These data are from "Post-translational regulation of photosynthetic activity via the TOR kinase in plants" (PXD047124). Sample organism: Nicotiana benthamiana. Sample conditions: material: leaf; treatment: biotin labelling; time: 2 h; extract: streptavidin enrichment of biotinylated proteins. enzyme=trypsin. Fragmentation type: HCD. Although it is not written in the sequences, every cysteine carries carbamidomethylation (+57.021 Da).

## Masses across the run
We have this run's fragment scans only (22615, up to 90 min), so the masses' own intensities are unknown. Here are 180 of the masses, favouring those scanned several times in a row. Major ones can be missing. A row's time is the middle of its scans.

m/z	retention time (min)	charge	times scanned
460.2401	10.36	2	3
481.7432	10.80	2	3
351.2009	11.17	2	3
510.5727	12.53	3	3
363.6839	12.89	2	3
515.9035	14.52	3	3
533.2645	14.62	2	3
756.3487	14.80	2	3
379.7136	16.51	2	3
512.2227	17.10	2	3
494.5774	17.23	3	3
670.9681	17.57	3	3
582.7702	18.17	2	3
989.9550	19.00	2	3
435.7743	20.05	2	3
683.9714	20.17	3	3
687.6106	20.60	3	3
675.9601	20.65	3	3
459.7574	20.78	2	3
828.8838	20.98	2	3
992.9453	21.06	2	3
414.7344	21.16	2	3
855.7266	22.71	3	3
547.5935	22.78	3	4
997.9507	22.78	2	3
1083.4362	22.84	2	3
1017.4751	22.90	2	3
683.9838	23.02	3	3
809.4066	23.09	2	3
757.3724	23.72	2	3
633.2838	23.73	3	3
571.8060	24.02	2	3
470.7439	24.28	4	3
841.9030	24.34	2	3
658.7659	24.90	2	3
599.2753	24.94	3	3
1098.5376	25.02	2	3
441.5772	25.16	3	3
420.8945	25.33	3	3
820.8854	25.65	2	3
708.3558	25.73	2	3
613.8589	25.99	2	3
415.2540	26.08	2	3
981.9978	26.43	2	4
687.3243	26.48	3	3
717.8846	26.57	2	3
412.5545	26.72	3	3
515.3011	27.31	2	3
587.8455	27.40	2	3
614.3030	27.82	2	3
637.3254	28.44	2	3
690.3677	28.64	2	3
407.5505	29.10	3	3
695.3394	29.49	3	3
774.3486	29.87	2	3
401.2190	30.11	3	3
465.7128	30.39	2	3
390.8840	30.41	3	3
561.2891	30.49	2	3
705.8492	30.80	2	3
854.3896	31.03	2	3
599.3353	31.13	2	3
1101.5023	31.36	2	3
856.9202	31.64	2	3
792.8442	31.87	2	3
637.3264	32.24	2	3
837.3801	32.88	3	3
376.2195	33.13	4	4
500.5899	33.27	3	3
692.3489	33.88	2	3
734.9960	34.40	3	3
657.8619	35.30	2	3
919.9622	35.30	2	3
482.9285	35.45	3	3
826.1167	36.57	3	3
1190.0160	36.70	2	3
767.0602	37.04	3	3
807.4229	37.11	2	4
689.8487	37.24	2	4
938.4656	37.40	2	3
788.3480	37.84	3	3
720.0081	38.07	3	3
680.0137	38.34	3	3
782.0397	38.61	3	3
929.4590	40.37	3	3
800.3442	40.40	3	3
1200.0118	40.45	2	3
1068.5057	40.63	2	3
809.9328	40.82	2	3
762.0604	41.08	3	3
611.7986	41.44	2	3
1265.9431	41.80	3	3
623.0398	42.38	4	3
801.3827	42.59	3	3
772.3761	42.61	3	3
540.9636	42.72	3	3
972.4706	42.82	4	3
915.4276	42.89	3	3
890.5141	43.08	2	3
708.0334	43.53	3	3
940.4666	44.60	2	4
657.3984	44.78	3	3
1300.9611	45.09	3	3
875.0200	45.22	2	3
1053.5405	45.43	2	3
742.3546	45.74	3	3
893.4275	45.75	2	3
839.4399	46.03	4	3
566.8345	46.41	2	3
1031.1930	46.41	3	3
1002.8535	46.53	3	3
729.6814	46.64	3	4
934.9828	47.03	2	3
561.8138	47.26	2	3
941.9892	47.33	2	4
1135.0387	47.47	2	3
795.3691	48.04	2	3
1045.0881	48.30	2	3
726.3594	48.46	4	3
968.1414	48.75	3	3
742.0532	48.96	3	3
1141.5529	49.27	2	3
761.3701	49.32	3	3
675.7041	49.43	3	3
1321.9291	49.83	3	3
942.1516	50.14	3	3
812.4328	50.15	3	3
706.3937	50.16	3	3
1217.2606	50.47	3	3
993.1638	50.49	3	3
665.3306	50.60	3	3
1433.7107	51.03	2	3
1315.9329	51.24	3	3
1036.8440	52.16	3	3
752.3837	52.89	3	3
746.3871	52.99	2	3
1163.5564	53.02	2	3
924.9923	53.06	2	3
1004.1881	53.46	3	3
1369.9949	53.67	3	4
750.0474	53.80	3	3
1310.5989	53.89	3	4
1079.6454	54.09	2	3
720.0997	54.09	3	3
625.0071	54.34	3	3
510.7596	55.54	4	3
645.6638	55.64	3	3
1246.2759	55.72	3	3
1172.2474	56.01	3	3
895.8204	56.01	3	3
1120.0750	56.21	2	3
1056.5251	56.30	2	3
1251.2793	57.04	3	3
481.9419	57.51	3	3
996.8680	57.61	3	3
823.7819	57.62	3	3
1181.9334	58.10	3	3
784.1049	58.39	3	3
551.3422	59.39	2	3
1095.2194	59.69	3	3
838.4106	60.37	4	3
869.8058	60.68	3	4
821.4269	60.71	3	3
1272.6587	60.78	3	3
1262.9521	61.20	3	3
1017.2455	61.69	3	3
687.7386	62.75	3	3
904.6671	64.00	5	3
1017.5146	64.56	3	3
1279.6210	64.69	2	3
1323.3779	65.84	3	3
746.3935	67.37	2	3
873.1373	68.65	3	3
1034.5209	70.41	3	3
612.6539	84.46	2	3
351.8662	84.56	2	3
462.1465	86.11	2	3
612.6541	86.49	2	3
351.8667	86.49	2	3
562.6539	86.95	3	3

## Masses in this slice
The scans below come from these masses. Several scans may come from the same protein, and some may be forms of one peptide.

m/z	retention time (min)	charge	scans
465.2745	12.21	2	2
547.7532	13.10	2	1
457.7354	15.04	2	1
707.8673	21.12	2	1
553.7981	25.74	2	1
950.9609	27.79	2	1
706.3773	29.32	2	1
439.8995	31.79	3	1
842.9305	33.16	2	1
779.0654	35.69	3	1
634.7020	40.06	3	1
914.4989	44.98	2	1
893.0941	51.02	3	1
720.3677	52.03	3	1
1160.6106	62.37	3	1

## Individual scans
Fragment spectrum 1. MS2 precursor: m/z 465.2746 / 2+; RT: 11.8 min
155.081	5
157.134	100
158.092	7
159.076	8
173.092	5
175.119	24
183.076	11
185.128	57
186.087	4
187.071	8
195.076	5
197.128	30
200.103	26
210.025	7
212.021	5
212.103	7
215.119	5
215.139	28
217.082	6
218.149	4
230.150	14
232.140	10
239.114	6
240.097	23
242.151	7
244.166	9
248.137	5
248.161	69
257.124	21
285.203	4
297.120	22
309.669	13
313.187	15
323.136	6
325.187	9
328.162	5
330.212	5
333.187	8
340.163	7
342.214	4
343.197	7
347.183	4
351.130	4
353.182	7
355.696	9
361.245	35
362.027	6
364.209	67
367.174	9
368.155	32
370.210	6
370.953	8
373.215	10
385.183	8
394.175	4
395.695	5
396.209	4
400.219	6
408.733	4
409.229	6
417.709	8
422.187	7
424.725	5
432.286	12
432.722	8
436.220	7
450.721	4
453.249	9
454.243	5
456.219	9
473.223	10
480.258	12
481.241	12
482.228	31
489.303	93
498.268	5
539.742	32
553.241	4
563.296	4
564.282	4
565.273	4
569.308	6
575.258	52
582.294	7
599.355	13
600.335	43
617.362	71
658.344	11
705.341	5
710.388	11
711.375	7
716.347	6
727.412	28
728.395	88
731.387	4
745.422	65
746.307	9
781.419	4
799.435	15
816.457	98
Putative peptide: LAQQGAITK 99%
Protein: Plasma membrane ATPase 2 (LOC107765797, A0AC58TS03, Nicotiana tabacum)
Peak labels:
157.134: a2
158.092: int(QG-CO)
185.128: b2
186.087: int(QG)
197.128: int(IT-H2O)
200.103: int(AQ)
215.139: int(IT)
230.150: y2-H2O
242.151: int(GAI)
248.161: y2
257.124: int(QQ)
313.187: b3
328.162: int(AQQ)
343.197: int(GAIT)
361.245: y3
364.209: y7-H2O++
370.210: int(QGAI)
373.215: y7++
385.183: int(AQQG)
400.219: y8-NH3++
408.733: y8++
432.286: y4
480.258: b5-H2O
481.241: b5-NH3
489.303: y5
498.268: b5
569.308: b6
599.355: y6-H2O
600.335: y6-NH3
617.362: y6
727.412: y7-H2O
728.395: y7-NH3
745.422: y7
799.435: y8-NH3
816.457: y8

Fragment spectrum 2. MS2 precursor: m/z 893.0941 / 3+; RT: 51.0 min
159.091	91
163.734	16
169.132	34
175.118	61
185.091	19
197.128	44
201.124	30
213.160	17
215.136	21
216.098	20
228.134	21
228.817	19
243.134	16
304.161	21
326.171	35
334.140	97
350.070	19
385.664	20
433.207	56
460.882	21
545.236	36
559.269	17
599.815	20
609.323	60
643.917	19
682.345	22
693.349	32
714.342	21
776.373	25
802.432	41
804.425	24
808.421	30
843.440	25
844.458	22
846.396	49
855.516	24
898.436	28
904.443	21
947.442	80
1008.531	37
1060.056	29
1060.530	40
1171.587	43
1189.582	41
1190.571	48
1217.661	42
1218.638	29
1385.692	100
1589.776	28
Putative peptide: DAFVLYDTYGFPVEITNEVAEER 90%
Protein: Probable alanine--tRNA ligase, chloroplastic (LOC104219178, A0A1U7W1I3, Nicotiana sylvestris)
Peak labels:
175.118: y1
304.161: y2
326.171: int(PVE)
334.140: b3
433.207: b4
693.349: y12++
714.342: y6-H2O
846.396: y7
947.442: y8
1060.530: y9
1189.582: y10
1385.692: y12
1589.776: y14

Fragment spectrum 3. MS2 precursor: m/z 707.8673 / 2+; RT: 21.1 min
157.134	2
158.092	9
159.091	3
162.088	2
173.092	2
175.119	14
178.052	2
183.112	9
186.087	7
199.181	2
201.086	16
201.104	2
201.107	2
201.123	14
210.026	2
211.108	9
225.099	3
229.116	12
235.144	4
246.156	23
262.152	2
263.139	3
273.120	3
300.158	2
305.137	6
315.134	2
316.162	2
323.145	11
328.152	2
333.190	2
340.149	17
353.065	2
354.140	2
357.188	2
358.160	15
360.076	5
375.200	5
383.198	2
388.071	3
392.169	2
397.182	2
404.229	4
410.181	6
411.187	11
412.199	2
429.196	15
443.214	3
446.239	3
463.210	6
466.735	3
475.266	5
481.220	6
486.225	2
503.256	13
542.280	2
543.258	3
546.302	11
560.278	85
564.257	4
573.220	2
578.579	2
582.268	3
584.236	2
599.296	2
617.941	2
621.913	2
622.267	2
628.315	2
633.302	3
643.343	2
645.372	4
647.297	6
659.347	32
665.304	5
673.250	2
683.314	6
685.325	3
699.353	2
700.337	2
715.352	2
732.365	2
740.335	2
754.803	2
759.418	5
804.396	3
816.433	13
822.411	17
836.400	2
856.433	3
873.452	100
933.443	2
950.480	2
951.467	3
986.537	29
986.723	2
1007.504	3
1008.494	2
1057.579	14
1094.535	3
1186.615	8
Putative peptide: EVEAIGGNVAAAASR 99%
Protein: a variant or close relative of Mitochondrial-processing peptidase subunit alpha (LOC104210076, A0A1U7UWM6, Nicotiana sylvestris)
Peak labels:
158.092: y1-NH3
173.092: int(EA-CO)
175.119: y1
201.086: int(EA)
201.123: a2
211.108: b2-H2O
229.116: b2
262.152: y2
316.162: y3-NH3
333.190: y3
340.149: b3-H2O
358.160: b3
404.229: y4
411.187: b4-H2O
429.196: b4
475.266: y5
542.280: b5
546.302: y6
599.296: b6
643.343: y14++
645.372: y7
699.353: p-NH3++
759.418: y8
816.433: y9
856.433: y10-NH3
873.452: y10
986.537: y11
1057.579: y12
1186.615: y13

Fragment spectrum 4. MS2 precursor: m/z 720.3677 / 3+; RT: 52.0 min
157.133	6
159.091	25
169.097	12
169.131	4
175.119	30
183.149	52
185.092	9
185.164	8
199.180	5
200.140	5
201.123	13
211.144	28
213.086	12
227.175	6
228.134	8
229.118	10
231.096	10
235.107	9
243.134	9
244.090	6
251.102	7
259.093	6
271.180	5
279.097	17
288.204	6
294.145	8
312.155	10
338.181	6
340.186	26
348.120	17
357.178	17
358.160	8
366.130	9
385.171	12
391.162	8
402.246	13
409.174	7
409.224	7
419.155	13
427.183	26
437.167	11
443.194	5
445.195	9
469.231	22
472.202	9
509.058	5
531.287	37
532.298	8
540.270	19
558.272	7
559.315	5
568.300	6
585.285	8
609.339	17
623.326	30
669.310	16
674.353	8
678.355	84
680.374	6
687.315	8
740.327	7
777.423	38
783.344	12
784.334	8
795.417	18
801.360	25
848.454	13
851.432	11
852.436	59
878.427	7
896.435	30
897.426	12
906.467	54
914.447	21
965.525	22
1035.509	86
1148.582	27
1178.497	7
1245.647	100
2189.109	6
Putative peptide: ETVDLENIPIEEVFENLR 99%
Protein: Plasma membrane ATPase 2 (LOC107765797, A0AC58TS03, Nicotiana tabacum)
Peak labels:
175.119: y1
183.149: int(IP-CO)
200.140: int(NI-CO)
201.123: int(TV)
211.144: int(IP)
213.086: b2-H2O
228.134: int(NI)
229.118: int(DL)
231.096: b2
243.134: int(LE)
244.090: int(EN)
259.093: int(EE)
271.180: y2-NH3
288.204: y2
312.155: b3-H2O
340.186: int(PIE)
357.178: int(LEN)
358.160: int(DLE)
391.162: int(FEN)
402.246: y3
427.183: b4-H2O
445.195: b4
469.231: int(PIEE)
472.202: int(DLEN)
531.287: y4
540.270: b5-H2O
558.272: b5
568.300: int(PIEEV)
623.326: y10++
669.310: b6-H2O
678.355: y5
687.315: b6
777.423: y6
783.344: b7-H2O
784.334: b7-NH3
801.360: b7
896.435: b8-H2O
897.426: b8-NH3
906.467: y7
914.447: b8
1035.509: y8
1148.582: y9
1245.647: y10

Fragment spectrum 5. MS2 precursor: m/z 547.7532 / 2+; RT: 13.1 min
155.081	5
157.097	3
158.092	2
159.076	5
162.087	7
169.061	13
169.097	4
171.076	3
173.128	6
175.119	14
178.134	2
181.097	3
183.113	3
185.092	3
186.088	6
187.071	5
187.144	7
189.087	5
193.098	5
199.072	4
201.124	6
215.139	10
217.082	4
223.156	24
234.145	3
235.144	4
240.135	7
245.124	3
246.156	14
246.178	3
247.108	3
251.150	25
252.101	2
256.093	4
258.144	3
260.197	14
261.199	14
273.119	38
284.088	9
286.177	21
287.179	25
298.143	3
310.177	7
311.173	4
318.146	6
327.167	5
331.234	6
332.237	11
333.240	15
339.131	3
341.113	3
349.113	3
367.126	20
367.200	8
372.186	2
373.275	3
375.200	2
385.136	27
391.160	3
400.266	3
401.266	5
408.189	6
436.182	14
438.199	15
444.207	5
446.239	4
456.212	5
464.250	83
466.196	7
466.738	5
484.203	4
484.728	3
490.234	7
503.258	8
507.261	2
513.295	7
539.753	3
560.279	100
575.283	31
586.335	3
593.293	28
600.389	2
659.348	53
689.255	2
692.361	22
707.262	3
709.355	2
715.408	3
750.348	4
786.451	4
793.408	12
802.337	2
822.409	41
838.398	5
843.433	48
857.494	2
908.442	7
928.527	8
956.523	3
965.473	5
Putative peptide: EGDTVEPGYK 99%
Protein: dihydrolipoyllysine-residue succinyltransferase (LOC104248227, A0A1U7YF62, Nicotiana sylvestris)
Peak labels:
159.076: a2
169.061: b2-H2O
187.071: b2
284.088: b3-H2O
310.177: y2
318.146: int(PGY)
367.200: y3
385.136: b4-H2O
446.239: y4-H2O
464.250: y4
484.203: b5-H2O
575.283: y5-H2O
593.293: y5
692.361: y6
793.408: y7
908.442: y8
965.473: y9

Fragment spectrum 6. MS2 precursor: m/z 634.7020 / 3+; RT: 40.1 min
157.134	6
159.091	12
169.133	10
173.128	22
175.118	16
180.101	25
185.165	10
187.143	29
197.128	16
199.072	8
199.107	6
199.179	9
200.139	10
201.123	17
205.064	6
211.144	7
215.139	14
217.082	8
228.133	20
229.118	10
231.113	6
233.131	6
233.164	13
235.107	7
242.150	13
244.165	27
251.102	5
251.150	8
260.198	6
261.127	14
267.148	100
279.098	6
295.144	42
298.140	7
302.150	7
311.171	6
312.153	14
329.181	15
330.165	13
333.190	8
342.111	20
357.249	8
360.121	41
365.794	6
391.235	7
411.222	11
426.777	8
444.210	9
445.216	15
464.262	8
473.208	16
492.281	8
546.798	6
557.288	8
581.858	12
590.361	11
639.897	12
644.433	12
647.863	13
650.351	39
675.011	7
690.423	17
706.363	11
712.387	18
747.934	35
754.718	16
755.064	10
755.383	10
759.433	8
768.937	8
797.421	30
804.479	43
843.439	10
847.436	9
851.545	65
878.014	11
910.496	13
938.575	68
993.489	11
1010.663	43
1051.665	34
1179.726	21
Putative peptide: FFIDTVQLSPLQRPIK 99%
Protein: Tripeptidyl-peptidase 2 (LOC104243251, A0A1U7Y430, Nicotiana sylvestris)
Peak labels:
260.198: y2
267.148: a2
295.144: b2
311.171: int(TVQ-H2O)
312.153: int(IDT-H2O)
329.181: int(TVQ)
330.165: int(IDT)
357.249: y3
444.210: int(DTVQ)
581.858: y10-NH3++
590.361: y10++
639.897: y11++
690.423: y12++
747.934: y13++
804.479: y14++
851.545: y7
878.014: y15++
938.575: y8
1051.665: y9
1179.726: y10

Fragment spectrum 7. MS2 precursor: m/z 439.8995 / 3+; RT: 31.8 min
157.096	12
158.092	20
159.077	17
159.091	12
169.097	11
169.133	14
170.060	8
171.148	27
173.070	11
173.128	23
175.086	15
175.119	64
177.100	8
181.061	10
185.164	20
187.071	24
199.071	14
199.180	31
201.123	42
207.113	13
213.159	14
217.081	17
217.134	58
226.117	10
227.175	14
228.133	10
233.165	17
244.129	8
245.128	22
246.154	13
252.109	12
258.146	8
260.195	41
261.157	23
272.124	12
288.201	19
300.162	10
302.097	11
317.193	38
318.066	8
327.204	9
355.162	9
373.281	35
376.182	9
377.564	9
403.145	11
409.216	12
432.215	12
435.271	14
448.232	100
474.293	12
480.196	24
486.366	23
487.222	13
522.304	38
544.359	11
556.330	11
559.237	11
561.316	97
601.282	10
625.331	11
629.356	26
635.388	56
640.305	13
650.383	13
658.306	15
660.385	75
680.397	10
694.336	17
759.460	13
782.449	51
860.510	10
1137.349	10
Putative peptide: GVDADTVVLMAAR 99%
Protein: Plasma membrane ATPase 2 (LOC107765797, A0AC58TS03, Nicotiana tabacum)
Peak labels:
157.096: b2
158.092: y1-NH3
175.119: y1
244.129: a3
246.154: y2
272.124: b3
300.162: y3-NH3
302.097: int(DAD)
317.193: y3
403.145: int(DADT)
448.232: y4
559.237: b6
561.316: y5
640.305: b7-H2O
658.306: b7
660.385: y6
759.460: y7
860.510: y8

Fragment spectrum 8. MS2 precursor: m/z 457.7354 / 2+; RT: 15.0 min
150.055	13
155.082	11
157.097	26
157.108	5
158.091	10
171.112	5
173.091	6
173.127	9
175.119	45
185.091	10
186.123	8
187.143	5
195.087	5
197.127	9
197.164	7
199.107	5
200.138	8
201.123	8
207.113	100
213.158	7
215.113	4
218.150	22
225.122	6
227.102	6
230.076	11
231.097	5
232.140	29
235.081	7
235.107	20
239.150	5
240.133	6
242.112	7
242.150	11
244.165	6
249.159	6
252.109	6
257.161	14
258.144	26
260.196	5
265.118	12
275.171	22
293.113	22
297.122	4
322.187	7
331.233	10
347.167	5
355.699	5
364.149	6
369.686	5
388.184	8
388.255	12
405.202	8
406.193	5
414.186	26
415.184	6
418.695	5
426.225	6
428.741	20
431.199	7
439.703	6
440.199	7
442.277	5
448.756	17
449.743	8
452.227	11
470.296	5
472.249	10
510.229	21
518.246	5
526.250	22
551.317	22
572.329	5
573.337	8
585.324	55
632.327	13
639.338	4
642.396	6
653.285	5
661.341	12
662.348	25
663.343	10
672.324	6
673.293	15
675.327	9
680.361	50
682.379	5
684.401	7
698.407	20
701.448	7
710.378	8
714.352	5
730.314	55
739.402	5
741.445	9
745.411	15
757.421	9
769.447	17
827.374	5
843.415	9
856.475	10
Putative peptide: AYEYIQK 99%
Protein: Tripeptidyl-peptidase 2 (LOC104243251, A0A1U7Y430, Nicotiana sylvestris)
Peak labels:
207.113: a2
235.107: b2
257.161: y2-H2O
258.144: y2-NH3
275.171: y2
364.149: b3
388.184: int(EYI-H2O)
388.255: y3
406.193: int(EYI)
551.317: y4
662.348: y5-H2O
680.361: y5
843.415: y6
Apparently also in the isolation window: SPGYYDGR, charge 2, m/z 457.71; its peaks: y1 175.119, b2 185.091, y2 232.140, b3 242.112, y3 347.167, y4 510.229, y5 673.293, y6 730.314

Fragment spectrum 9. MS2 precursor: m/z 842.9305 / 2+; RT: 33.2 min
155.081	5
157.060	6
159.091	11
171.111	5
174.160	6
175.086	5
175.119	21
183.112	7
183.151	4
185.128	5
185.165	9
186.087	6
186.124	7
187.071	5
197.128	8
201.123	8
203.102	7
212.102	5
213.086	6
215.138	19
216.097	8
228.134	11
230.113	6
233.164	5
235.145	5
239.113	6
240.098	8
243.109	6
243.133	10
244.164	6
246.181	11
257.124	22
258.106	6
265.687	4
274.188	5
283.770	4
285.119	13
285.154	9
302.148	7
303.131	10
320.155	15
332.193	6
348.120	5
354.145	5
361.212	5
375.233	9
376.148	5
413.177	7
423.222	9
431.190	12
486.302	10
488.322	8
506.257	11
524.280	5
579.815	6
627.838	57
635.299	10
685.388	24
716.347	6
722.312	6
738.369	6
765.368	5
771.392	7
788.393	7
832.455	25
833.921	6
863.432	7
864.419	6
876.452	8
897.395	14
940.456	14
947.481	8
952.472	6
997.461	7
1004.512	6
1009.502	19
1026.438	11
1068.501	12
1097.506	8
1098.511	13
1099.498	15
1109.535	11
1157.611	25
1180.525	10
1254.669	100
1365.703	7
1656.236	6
Putative peptide: SSQQPPLDFPLNDVK 99%
Protein: Mitochondrial-processing peptidase subunit alpha (LOC104210076, A0A1U7UWM6, Nicotiana sylvestris)
Peak labels:
157.060: b2-H2O
246.181: y2
285.119: b3-H2O
303.131: b3
361.212: y3
413.177: b4-H2O
423.222: int(PPLD)
431.190: b4
627.838: y11++
685.388: y6
738.369: b7
832.455: y7
833.921: p-H2O++
947.481: y8
1097.506: b10
1157.611: y10
1254.669: y11
1365.703: y12-NH3

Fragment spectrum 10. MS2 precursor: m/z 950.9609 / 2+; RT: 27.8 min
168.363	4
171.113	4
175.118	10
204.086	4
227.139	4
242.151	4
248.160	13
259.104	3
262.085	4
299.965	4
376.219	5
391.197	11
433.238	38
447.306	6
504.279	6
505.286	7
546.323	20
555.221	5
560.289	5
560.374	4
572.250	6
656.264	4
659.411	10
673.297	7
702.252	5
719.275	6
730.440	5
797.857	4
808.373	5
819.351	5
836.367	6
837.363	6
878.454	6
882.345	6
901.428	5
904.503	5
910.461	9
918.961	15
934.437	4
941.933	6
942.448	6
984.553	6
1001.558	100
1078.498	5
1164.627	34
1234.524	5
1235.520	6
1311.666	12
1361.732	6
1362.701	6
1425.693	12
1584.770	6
Putative peptide: LGM[+15.9949]GTNM[+15.9949]YPSSALLGQTK 99%
Protein: Plasma membrane ATPase 2 (LOC107765797, A0AC58TS03, Nicotiana tabacum)
Peak labels:
171.113: b2
248.160: y2
262.085: int(NM[+15.9949])
376.219: y3
433.238: y4
546.323: y5
572.250: b6-H2O
659.411: y6
673.297: b7-CH4SO
719.275: b7-H2O
730.440: y7
882.345: b8-H2O
904.503: y9
918.961: p-CH4SO++
942.448: p-NH3++
984.553: y10-NH3
1001.558: y10
1164.627: y11
1311.666: y12
1425.693: y13

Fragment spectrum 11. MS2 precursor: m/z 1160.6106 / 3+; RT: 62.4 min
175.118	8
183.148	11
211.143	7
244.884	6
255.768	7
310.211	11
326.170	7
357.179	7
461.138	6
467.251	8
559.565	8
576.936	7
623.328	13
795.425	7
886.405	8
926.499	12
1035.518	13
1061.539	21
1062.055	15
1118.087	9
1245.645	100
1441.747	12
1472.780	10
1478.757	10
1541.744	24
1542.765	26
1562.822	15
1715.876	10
Compared with scan 4, the neutral mass is about 1320.73 Da heavier. Shared peaks include that scan's y1, y8, y10 and y10++.
Putative peptide: [+42.0106]-GEKPEVLDAVLKETVDLENIPIEEVFENLR 60%
Protein: Plasma membrane ATPase 2 (LOC107765797, A0AC58TS03, Nicotiana tabacum), if the peptide is right
Peak labels:
175.118: y1
183.148: int(IP-CO)
211.143: int(IP)
326.170: int(PEV)
357.179: b3
623.328: y10++
795.425: b7
1035.518: y8
1061.539: b19++
1118.087: b20++
1245.645: y10
1472.780: y12

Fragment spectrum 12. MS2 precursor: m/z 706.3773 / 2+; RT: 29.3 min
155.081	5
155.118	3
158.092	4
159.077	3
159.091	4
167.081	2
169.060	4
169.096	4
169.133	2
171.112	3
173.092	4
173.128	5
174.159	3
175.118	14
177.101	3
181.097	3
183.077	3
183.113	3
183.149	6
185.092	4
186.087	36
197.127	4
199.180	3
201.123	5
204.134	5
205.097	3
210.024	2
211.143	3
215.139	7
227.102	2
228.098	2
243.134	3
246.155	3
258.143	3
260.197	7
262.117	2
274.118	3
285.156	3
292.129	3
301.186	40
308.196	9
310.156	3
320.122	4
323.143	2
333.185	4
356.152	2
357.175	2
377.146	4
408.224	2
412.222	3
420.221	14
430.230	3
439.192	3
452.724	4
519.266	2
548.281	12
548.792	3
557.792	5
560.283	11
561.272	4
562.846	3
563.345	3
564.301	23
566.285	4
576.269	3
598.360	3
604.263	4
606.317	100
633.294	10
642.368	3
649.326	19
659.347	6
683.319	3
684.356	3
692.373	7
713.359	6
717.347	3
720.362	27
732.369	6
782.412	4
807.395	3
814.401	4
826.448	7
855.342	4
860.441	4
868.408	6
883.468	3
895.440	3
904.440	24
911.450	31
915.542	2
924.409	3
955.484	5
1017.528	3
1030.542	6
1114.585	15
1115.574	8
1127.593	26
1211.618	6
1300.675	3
Putative peptide: LSPPLPDYVEPGK 99%
Protein: a variant or close relative of Mitochondrial-processing peptidase subunit alpha (LOC104210076, A0A1U7UWM6, Nicotiana sylvestris)
Peak labels:
173.128: a2
183.113: b2-H2O
201.123: b2
204.134: y2
301.186: y3
308.196: int(PPL)
412.222: y4-H2O
430.230: y4
452.724: y8++
548.792: y10-H2O++
557.792: y10++
604.263: int(PDYVE)
606.317: y11++
692.373: y6
807.395: y7
883.468: b8
904.440: y8
1017.528: y9
1114.585: y10
1211.618: y11

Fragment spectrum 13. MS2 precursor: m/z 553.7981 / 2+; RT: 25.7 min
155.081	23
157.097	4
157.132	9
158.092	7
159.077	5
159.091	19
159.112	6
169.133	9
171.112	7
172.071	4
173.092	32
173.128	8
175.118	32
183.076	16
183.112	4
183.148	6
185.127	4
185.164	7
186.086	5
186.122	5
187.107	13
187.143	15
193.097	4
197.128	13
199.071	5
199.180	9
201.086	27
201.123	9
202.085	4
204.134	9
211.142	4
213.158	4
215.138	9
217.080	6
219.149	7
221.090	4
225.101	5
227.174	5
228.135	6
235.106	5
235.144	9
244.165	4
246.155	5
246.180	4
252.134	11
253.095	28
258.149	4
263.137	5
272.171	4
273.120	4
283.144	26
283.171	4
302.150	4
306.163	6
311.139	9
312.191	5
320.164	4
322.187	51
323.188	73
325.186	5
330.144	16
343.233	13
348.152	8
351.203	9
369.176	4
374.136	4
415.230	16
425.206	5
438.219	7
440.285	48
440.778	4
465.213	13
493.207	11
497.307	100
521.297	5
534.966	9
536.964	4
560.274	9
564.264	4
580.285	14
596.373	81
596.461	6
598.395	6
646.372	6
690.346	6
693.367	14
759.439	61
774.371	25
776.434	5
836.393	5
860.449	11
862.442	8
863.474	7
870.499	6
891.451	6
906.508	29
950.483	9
Putative peptide: EAFYVGPPVK 99%
Protein: Tripeptidyl-peptidase 2 (LOC104243251, A0A1U7Y430, Nicotiana sylvestris)
Peak labels:
173.092: a2
183.076: b2-H2O
201.086: b2
246.180: y2
252.134: int(GPP)
330.144: b3-H2O
343.233: y3
348.152: b3
351.203: int(VGPP)
440.285: y4
493.207: b4-H2O
497.307: y5
596.373: y6
759.439: y7
906.508: y8

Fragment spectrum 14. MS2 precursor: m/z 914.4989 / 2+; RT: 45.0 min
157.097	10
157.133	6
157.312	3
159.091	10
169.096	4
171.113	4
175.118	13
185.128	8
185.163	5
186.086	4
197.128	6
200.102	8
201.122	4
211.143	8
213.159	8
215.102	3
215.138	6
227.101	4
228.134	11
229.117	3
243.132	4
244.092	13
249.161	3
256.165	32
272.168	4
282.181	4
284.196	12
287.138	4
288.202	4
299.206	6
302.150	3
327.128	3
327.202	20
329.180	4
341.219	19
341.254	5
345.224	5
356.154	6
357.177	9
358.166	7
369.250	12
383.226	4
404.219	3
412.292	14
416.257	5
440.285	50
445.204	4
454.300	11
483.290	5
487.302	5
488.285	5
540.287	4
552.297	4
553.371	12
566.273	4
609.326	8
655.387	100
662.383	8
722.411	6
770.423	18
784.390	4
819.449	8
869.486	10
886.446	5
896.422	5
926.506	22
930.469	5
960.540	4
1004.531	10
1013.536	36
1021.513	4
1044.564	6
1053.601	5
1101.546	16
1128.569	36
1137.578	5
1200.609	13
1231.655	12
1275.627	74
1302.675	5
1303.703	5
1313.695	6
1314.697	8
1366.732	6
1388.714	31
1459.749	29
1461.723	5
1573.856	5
Putative peptide: GVVIAIFDSGVDPAAAGLR 99%
Protein: a variant or close relative of Tripeptidyl-peptidase 2 (LOC104243251, A0A1U7Y430, Nicotiana sylvestris)
Peak labels:
157.097: b2
157.133: int(IA-CO)
169.096: int(PA)
175.118: y1
185.128: int(IA)
185.163: int(VI-CO)
200.102: int(AAG)
213.159: int(VI)
215.102: int(VD)
256.165: b3
288.202: y2
341.254: a4
345.224: y3
369.250: b4
412.292: a5
416.257: y4
440.285: b5
487.302: y5
553.371: b6
655.387: y7
770.423: y8
869.486: y9
926.506: y10
1013.536: y11
1128.569: y12
1275.627: y13
1388.714: y14
1459.749: y15
Apparently also in the isolation window: VAILGAAGGIGQPLAM[+15.9949]LMK, charge 2, m/z 914.02; its peaks: b2 171.113, b3 284.196, b5 454.300, y7 819.449, y9 1004.531, y12 1231.655

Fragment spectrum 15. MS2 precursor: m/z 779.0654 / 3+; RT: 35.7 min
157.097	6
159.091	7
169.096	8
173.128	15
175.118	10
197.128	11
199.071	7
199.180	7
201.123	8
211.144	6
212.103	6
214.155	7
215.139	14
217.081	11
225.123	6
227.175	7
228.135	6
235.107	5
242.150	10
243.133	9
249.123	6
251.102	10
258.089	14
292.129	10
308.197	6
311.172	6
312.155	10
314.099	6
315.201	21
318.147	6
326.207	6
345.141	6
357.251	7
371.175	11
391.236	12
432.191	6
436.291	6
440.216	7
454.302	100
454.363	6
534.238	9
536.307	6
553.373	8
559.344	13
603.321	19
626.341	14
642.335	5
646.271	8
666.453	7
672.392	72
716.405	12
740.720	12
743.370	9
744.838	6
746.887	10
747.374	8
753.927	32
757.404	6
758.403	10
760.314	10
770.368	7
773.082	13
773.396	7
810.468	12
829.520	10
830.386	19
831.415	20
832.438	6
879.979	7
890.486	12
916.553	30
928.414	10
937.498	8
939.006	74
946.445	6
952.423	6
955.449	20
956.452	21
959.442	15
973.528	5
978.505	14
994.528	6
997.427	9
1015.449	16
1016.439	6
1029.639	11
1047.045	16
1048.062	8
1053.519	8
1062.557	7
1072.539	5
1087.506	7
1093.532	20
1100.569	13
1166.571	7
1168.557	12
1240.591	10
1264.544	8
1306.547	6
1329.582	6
Putative peptide: DSEEGKNPASYQISYLVPPIK 99%
Protein: Tripeptidyl-peptidase 2 (LOC104243251, A0A1U7Y430, Nicotiana sylvestris)
Peak labels:
308.197: int(PPI)
314.099: b3-H2O
357.251: y3
436.291: y4-H2O
454.302: y4
553.373: y5
646.271: b6
666.453: y6
744.838: b14-H2O++
760.314: b7
773.396: p-NH3+++
829.520: y7
916.553: y8
928.414: b9
997.427: b10-H2O
1029.639: y9
1306.547: b12

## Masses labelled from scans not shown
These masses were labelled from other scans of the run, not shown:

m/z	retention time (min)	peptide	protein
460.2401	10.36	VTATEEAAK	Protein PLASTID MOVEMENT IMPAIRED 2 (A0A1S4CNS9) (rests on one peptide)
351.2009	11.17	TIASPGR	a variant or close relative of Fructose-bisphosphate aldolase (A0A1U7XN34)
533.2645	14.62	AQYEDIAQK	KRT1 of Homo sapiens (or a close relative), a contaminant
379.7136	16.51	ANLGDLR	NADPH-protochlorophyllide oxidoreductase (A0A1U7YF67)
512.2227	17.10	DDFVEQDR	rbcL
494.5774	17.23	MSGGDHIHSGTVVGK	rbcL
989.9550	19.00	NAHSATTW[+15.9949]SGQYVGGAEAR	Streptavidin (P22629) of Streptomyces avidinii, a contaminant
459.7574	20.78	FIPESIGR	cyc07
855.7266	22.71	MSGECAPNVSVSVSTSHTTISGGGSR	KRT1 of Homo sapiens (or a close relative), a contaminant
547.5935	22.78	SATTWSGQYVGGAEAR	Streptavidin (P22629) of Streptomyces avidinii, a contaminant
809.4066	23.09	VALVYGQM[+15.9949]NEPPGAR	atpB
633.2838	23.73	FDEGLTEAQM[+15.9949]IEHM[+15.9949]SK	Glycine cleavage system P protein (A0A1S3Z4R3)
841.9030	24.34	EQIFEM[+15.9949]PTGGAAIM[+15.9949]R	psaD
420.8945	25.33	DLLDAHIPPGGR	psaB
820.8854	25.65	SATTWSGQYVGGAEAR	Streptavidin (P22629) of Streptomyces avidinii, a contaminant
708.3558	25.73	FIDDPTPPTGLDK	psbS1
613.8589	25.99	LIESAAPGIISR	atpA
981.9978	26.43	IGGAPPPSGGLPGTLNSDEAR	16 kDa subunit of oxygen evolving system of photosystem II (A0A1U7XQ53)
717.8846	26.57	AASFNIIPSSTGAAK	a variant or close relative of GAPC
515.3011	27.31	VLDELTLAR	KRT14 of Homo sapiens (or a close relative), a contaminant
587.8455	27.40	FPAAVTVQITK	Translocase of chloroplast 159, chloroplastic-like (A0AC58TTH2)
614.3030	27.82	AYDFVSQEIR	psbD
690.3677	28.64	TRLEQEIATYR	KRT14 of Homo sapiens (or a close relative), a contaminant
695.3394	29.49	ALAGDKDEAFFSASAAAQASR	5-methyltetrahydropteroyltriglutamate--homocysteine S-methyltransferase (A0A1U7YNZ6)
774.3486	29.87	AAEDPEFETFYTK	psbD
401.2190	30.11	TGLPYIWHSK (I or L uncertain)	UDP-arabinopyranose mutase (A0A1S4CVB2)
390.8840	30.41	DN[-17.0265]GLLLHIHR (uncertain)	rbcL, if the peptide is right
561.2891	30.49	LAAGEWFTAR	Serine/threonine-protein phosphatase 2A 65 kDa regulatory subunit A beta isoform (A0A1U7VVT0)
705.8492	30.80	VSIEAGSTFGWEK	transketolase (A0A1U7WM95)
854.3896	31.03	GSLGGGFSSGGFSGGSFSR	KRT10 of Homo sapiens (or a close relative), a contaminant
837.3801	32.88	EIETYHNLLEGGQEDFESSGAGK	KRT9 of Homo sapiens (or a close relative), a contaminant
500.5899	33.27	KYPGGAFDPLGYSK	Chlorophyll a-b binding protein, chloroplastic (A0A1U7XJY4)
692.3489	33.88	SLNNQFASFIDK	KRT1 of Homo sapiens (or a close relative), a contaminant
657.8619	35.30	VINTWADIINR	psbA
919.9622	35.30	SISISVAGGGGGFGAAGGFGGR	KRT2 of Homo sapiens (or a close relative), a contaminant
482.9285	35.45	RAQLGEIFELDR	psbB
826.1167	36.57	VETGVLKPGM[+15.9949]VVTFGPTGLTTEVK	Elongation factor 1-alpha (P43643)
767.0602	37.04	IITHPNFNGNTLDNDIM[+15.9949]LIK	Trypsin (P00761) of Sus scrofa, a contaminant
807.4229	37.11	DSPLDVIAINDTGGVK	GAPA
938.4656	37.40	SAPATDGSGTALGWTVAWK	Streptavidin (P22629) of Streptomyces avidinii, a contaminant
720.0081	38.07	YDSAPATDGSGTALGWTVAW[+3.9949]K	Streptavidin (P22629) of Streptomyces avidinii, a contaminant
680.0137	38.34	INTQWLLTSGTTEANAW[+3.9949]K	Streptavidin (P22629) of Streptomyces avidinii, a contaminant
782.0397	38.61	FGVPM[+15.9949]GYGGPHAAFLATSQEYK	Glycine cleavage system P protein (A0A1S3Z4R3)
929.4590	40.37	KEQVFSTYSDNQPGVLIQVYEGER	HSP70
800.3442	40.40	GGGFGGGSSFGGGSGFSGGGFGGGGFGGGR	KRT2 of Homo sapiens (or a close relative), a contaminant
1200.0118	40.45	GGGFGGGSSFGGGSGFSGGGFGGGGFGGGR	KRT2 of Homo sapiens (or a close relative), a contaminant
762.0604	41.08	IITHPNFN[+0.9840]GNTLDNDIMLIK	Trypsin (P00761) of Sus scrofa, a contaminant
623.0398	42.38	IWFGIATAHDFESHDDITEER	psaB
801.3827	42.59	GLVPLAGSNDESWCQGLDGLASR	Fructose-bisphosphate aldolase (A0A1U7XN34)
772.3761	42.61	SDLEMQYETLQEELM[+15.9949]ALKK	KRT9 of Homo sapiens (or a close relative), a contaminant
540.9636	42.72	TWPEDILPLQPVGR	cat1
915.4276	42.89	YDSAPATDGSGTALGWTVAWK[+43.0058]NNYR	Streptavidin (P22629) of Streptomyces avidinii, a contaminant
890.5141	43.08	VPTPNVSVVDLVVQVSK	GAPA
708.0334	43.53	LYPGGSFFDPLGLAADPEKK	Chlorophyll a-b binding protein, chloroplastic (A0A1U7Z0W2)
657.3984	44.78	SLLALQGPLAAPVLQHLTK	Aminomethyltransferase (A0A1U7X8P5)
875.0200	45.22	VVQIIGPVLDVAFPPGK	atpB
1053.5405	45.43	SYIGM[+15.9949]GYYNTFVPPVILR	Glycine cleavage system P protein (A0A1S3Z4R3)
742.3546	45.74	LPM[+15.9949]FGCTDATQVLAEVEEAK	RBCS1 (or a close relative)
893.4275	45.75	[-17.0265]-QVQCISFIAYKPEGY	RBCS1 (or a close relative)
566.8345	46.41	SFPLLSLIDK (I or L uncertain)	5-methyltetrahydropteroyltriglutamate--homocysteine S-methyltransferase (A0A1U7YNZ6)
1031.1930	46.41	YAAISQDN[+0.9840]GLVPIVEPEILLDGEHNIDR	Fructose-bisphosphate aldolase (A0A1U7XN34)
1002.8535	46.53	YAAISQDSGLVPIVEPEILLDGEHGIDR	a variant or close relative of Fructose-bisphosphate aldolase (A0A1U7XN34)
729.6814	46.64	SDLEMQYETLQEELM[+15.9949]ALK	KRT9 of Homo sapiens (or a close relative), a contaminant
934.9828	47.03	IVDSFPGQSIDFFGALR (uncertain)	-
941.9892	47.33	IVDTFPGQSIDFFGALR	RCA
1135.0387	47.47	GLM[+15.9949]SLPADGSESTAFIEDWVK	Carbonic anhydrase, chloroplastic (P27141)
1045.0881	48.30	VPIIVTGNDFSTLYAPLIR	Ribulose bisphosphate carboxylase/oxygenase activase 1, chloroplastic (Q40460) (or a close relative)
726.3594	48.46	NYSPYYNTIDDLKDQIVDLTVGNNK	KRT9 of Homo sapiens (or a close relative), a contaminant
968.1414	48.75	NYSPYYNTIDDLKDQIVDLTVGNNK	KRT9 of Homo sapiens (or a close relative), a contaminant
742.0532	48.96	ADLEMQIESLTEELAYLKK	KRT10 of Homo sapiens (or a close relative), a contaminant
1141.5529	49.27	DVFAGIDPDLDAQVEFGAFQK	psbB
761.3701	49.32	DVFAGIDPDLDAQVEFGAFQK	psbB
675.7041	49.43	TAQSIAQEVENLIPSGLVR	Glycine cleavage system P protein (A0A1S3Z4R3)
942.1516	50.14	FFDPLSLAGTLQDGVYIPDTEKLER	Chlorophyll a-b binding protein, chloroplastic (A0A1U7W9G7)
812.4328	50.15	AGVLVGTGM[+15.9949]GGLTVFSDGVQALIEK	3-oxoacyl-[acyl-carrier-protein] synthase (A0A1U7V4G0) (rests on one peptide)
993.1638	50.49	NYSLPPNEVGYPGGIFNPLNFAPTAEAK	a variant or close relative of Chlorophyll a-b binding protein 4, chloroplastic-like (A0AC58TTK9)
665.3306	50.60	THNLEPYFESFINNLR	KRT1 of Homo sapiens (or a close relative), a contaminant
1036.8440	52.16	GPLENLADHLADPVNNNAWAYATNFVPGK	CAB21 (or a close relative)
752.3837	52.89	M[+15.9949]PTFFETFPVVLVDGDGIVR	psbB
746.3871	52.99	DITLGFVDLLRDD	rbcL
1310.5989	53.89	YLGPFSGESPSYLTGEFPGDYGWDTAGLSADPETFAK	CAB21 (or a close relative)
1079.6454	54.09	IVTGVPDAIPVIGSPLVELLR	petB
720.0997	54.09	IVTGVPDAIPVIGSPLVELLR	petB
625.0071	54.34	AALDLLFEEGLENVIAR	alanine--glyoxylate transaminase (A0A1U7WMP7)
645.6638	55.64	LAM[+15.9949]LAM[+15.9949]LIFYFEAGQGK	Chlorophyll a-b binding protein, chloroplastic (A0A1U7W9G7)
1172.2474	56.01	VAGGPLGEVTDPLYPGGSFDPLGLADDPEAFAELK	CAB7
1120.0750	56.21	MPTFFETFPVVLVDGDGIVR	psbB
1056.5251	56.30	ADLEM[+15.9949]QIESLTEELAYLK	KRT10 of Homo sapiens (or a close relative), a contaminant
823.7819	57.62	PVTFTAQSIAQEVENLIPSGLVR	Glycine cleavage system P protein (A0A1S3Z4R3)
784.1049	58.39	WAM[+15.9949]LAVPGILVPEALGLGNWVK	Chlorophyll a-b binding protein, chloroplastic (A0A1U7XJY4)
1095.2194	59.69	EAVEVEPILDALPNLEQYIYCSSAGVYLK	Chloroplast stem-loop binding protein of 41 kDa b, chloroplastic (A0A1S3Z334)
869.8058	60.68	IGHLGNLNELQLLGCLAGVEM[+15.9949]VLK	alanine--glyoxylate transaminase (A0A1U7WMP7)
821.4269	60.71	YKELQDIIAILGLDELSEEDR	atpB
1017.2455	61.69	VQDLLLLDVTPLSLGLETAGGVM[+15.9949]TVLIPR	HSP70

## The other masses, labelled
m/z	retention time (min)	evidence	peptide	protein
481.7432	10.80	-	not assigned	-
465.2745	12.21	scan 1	LAQQGAITK	Plasma membrane ATPase 2 (A0AC58TS03)
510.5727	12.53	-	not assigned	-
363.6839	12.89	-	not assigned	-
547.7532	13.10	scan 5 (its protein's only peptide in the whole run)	EGDTVEPGYK	dihydrolipoyllysine-residue succinyltransferase (A0A1U7YF62) (rests on one peptide)
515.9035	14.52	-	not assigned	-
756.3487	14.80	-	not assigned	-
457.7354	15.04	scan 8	AYEYIQK	Tripeptidyl-peptidase 2 (A0A1U7Y430)
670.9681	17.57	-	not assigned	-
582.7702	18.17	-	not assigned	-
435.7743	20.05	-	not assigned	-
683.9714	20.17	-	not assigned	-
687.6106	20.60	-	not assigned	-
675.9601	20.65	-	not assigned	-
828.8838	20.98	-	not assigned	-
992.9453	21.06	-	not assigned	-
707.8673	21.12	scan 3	EVEAIGGNVAAAASR	a variant or close relative of Mitochondrial-processing peptidase subunit alpha (A0A1U7UWM6)
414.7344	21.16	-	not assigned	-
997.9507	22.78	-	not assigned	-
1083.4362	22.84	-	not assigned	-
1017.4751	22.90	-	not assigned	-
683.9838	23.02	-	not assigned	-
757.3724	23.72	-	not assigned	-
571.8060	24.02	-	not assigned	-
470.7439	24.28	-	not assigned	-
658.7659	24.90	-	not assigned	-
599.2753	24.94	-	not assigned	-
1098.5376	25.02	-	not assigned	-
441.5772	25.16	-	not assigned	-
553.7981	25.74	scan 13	EAFYVGPPVK	Tripeptidyl-peptidase 2 (A0A1U7Y430)
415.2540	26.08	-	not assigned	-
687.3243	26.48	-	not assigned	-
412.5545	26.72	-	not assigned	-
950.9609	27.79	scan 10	LGM[+15.9949]GTNM[+15.9949]YPSSALLGQTK	Plasma membrane ATPase 2 (A0AC58TS03)
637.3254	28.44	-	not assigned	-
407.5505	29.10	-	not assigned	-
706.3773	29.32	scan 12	LSPPLPDYVEPGK	a variant or close relative of Mitochondrial-processing peptidase subunit alpha (A0A1U7UWM6)
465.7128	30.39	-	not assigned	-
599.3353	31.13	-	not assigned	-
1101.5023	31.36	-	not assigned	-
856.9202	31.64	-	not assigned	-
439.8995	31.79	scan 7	GVDADTVVLMAAR	Plasma membrane ATPase 2 (A0AC58TS03)
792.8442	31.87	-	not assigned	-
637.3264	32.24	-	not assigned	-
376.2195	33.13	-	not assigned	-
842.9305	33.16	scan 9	SSQQPPLDFPLNDVK	Mitochondrial-processing peptidase subunit alpha (A0A1U7UWM6)
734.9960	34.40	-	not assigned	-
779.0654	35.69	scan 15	DSEEGKNPASYQISYLVPPIK	Tripeptidyl-peptidase 2 (A0A1U7Y430)
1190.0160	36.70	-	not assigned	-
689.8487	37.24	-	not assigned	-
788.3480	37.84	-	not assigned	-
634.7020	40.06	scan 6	FFIDTVQLSPLQRPIK	Tripeptidyl-peptidase 2 (A0A1U7Y430)
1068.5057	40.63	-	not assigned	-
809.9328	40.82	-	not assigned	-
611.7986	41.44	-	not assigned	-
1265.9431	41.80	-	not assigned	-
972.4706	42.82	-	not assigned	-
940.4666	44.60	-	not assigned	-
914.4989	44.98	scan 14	GVVIAIFDSGVDPAAAGLR	a variant or close relative of Tripeptidyl-peptidase 2 (A0A1U7Y430)
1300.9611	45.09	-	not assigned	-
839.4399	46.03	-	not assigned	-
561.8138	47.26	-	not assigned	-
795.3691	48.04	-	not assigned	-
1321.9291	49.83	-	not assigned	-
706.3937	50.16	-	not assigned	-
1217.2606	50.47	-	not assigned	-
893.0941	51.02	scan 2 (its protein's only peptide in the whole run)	DAFVLYDTYGFPVEITNEVAEER	Probable alanine--tRNA ligase, chloroplastic (A0A1U7W1I3) (rests on one peptide)
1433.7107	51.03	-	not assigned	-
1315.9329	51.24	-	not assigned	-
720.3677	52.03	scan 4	ETVDLENIPIEEVFENLR	Plasma membrane ATPase 2 (A0AC58TS03)
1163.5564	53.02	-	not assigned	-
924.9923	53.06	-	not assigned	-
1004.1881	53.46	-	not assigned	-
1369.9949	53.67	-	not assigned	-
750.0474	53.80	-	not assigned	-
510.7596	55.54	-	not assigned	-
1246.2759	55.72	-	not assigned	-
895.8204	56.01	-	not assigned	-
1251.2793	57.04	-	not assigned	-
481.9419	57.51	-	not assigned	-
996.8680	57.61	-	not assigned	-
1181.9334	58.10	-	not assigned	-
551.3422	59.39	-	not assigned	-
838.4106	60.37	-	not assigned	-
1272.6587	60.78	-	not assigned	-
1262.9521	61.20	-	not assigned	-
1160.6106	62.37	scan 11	[+42.0106]-GEKPEVLDAVLKETVDLENIPIEEVFENLR (uncertain)	Plasma membrane ATPase 2 (A0AC58TS03), if the peptide is right
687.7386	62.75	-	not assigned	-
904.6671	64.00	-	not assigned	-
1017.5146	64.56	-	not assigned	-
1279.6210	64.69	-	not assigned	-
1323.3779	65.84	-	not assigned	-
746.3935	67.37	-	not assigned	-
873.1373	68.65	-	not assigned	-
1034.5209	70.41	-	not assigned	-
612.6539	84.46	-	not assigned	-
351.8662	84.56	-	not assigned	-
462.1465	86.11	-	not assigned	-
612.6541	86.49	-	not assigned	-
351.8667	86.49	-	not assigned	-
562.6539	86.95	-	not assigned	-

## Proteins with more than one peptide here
- Scans 1, 4, 7 and 10: 4 peptides of Plasma membrane ATPase 2 (LOC107765797, A0AC58TS03, Nicotiana tabacum). These scans cover residues 14-31, 308-316, 356-368 and 529-546 of its 956 residues. Scan 11 may belong here too.
- Scans 3, 9 and 12: 3 peptides of Mitochondrial-processing peptidase subunit alpha (LOC104210076, A0A1U7UWM6, Nicotiana sylvestris) or of its close relatives.
- Scans 6, 8, 13, 14 and 15: 5 peptides of Tripeptidyl-peptidase 2 (LOC104243251, A0A1U7Y430, Nicotiana sylvestris) or of its close relatives.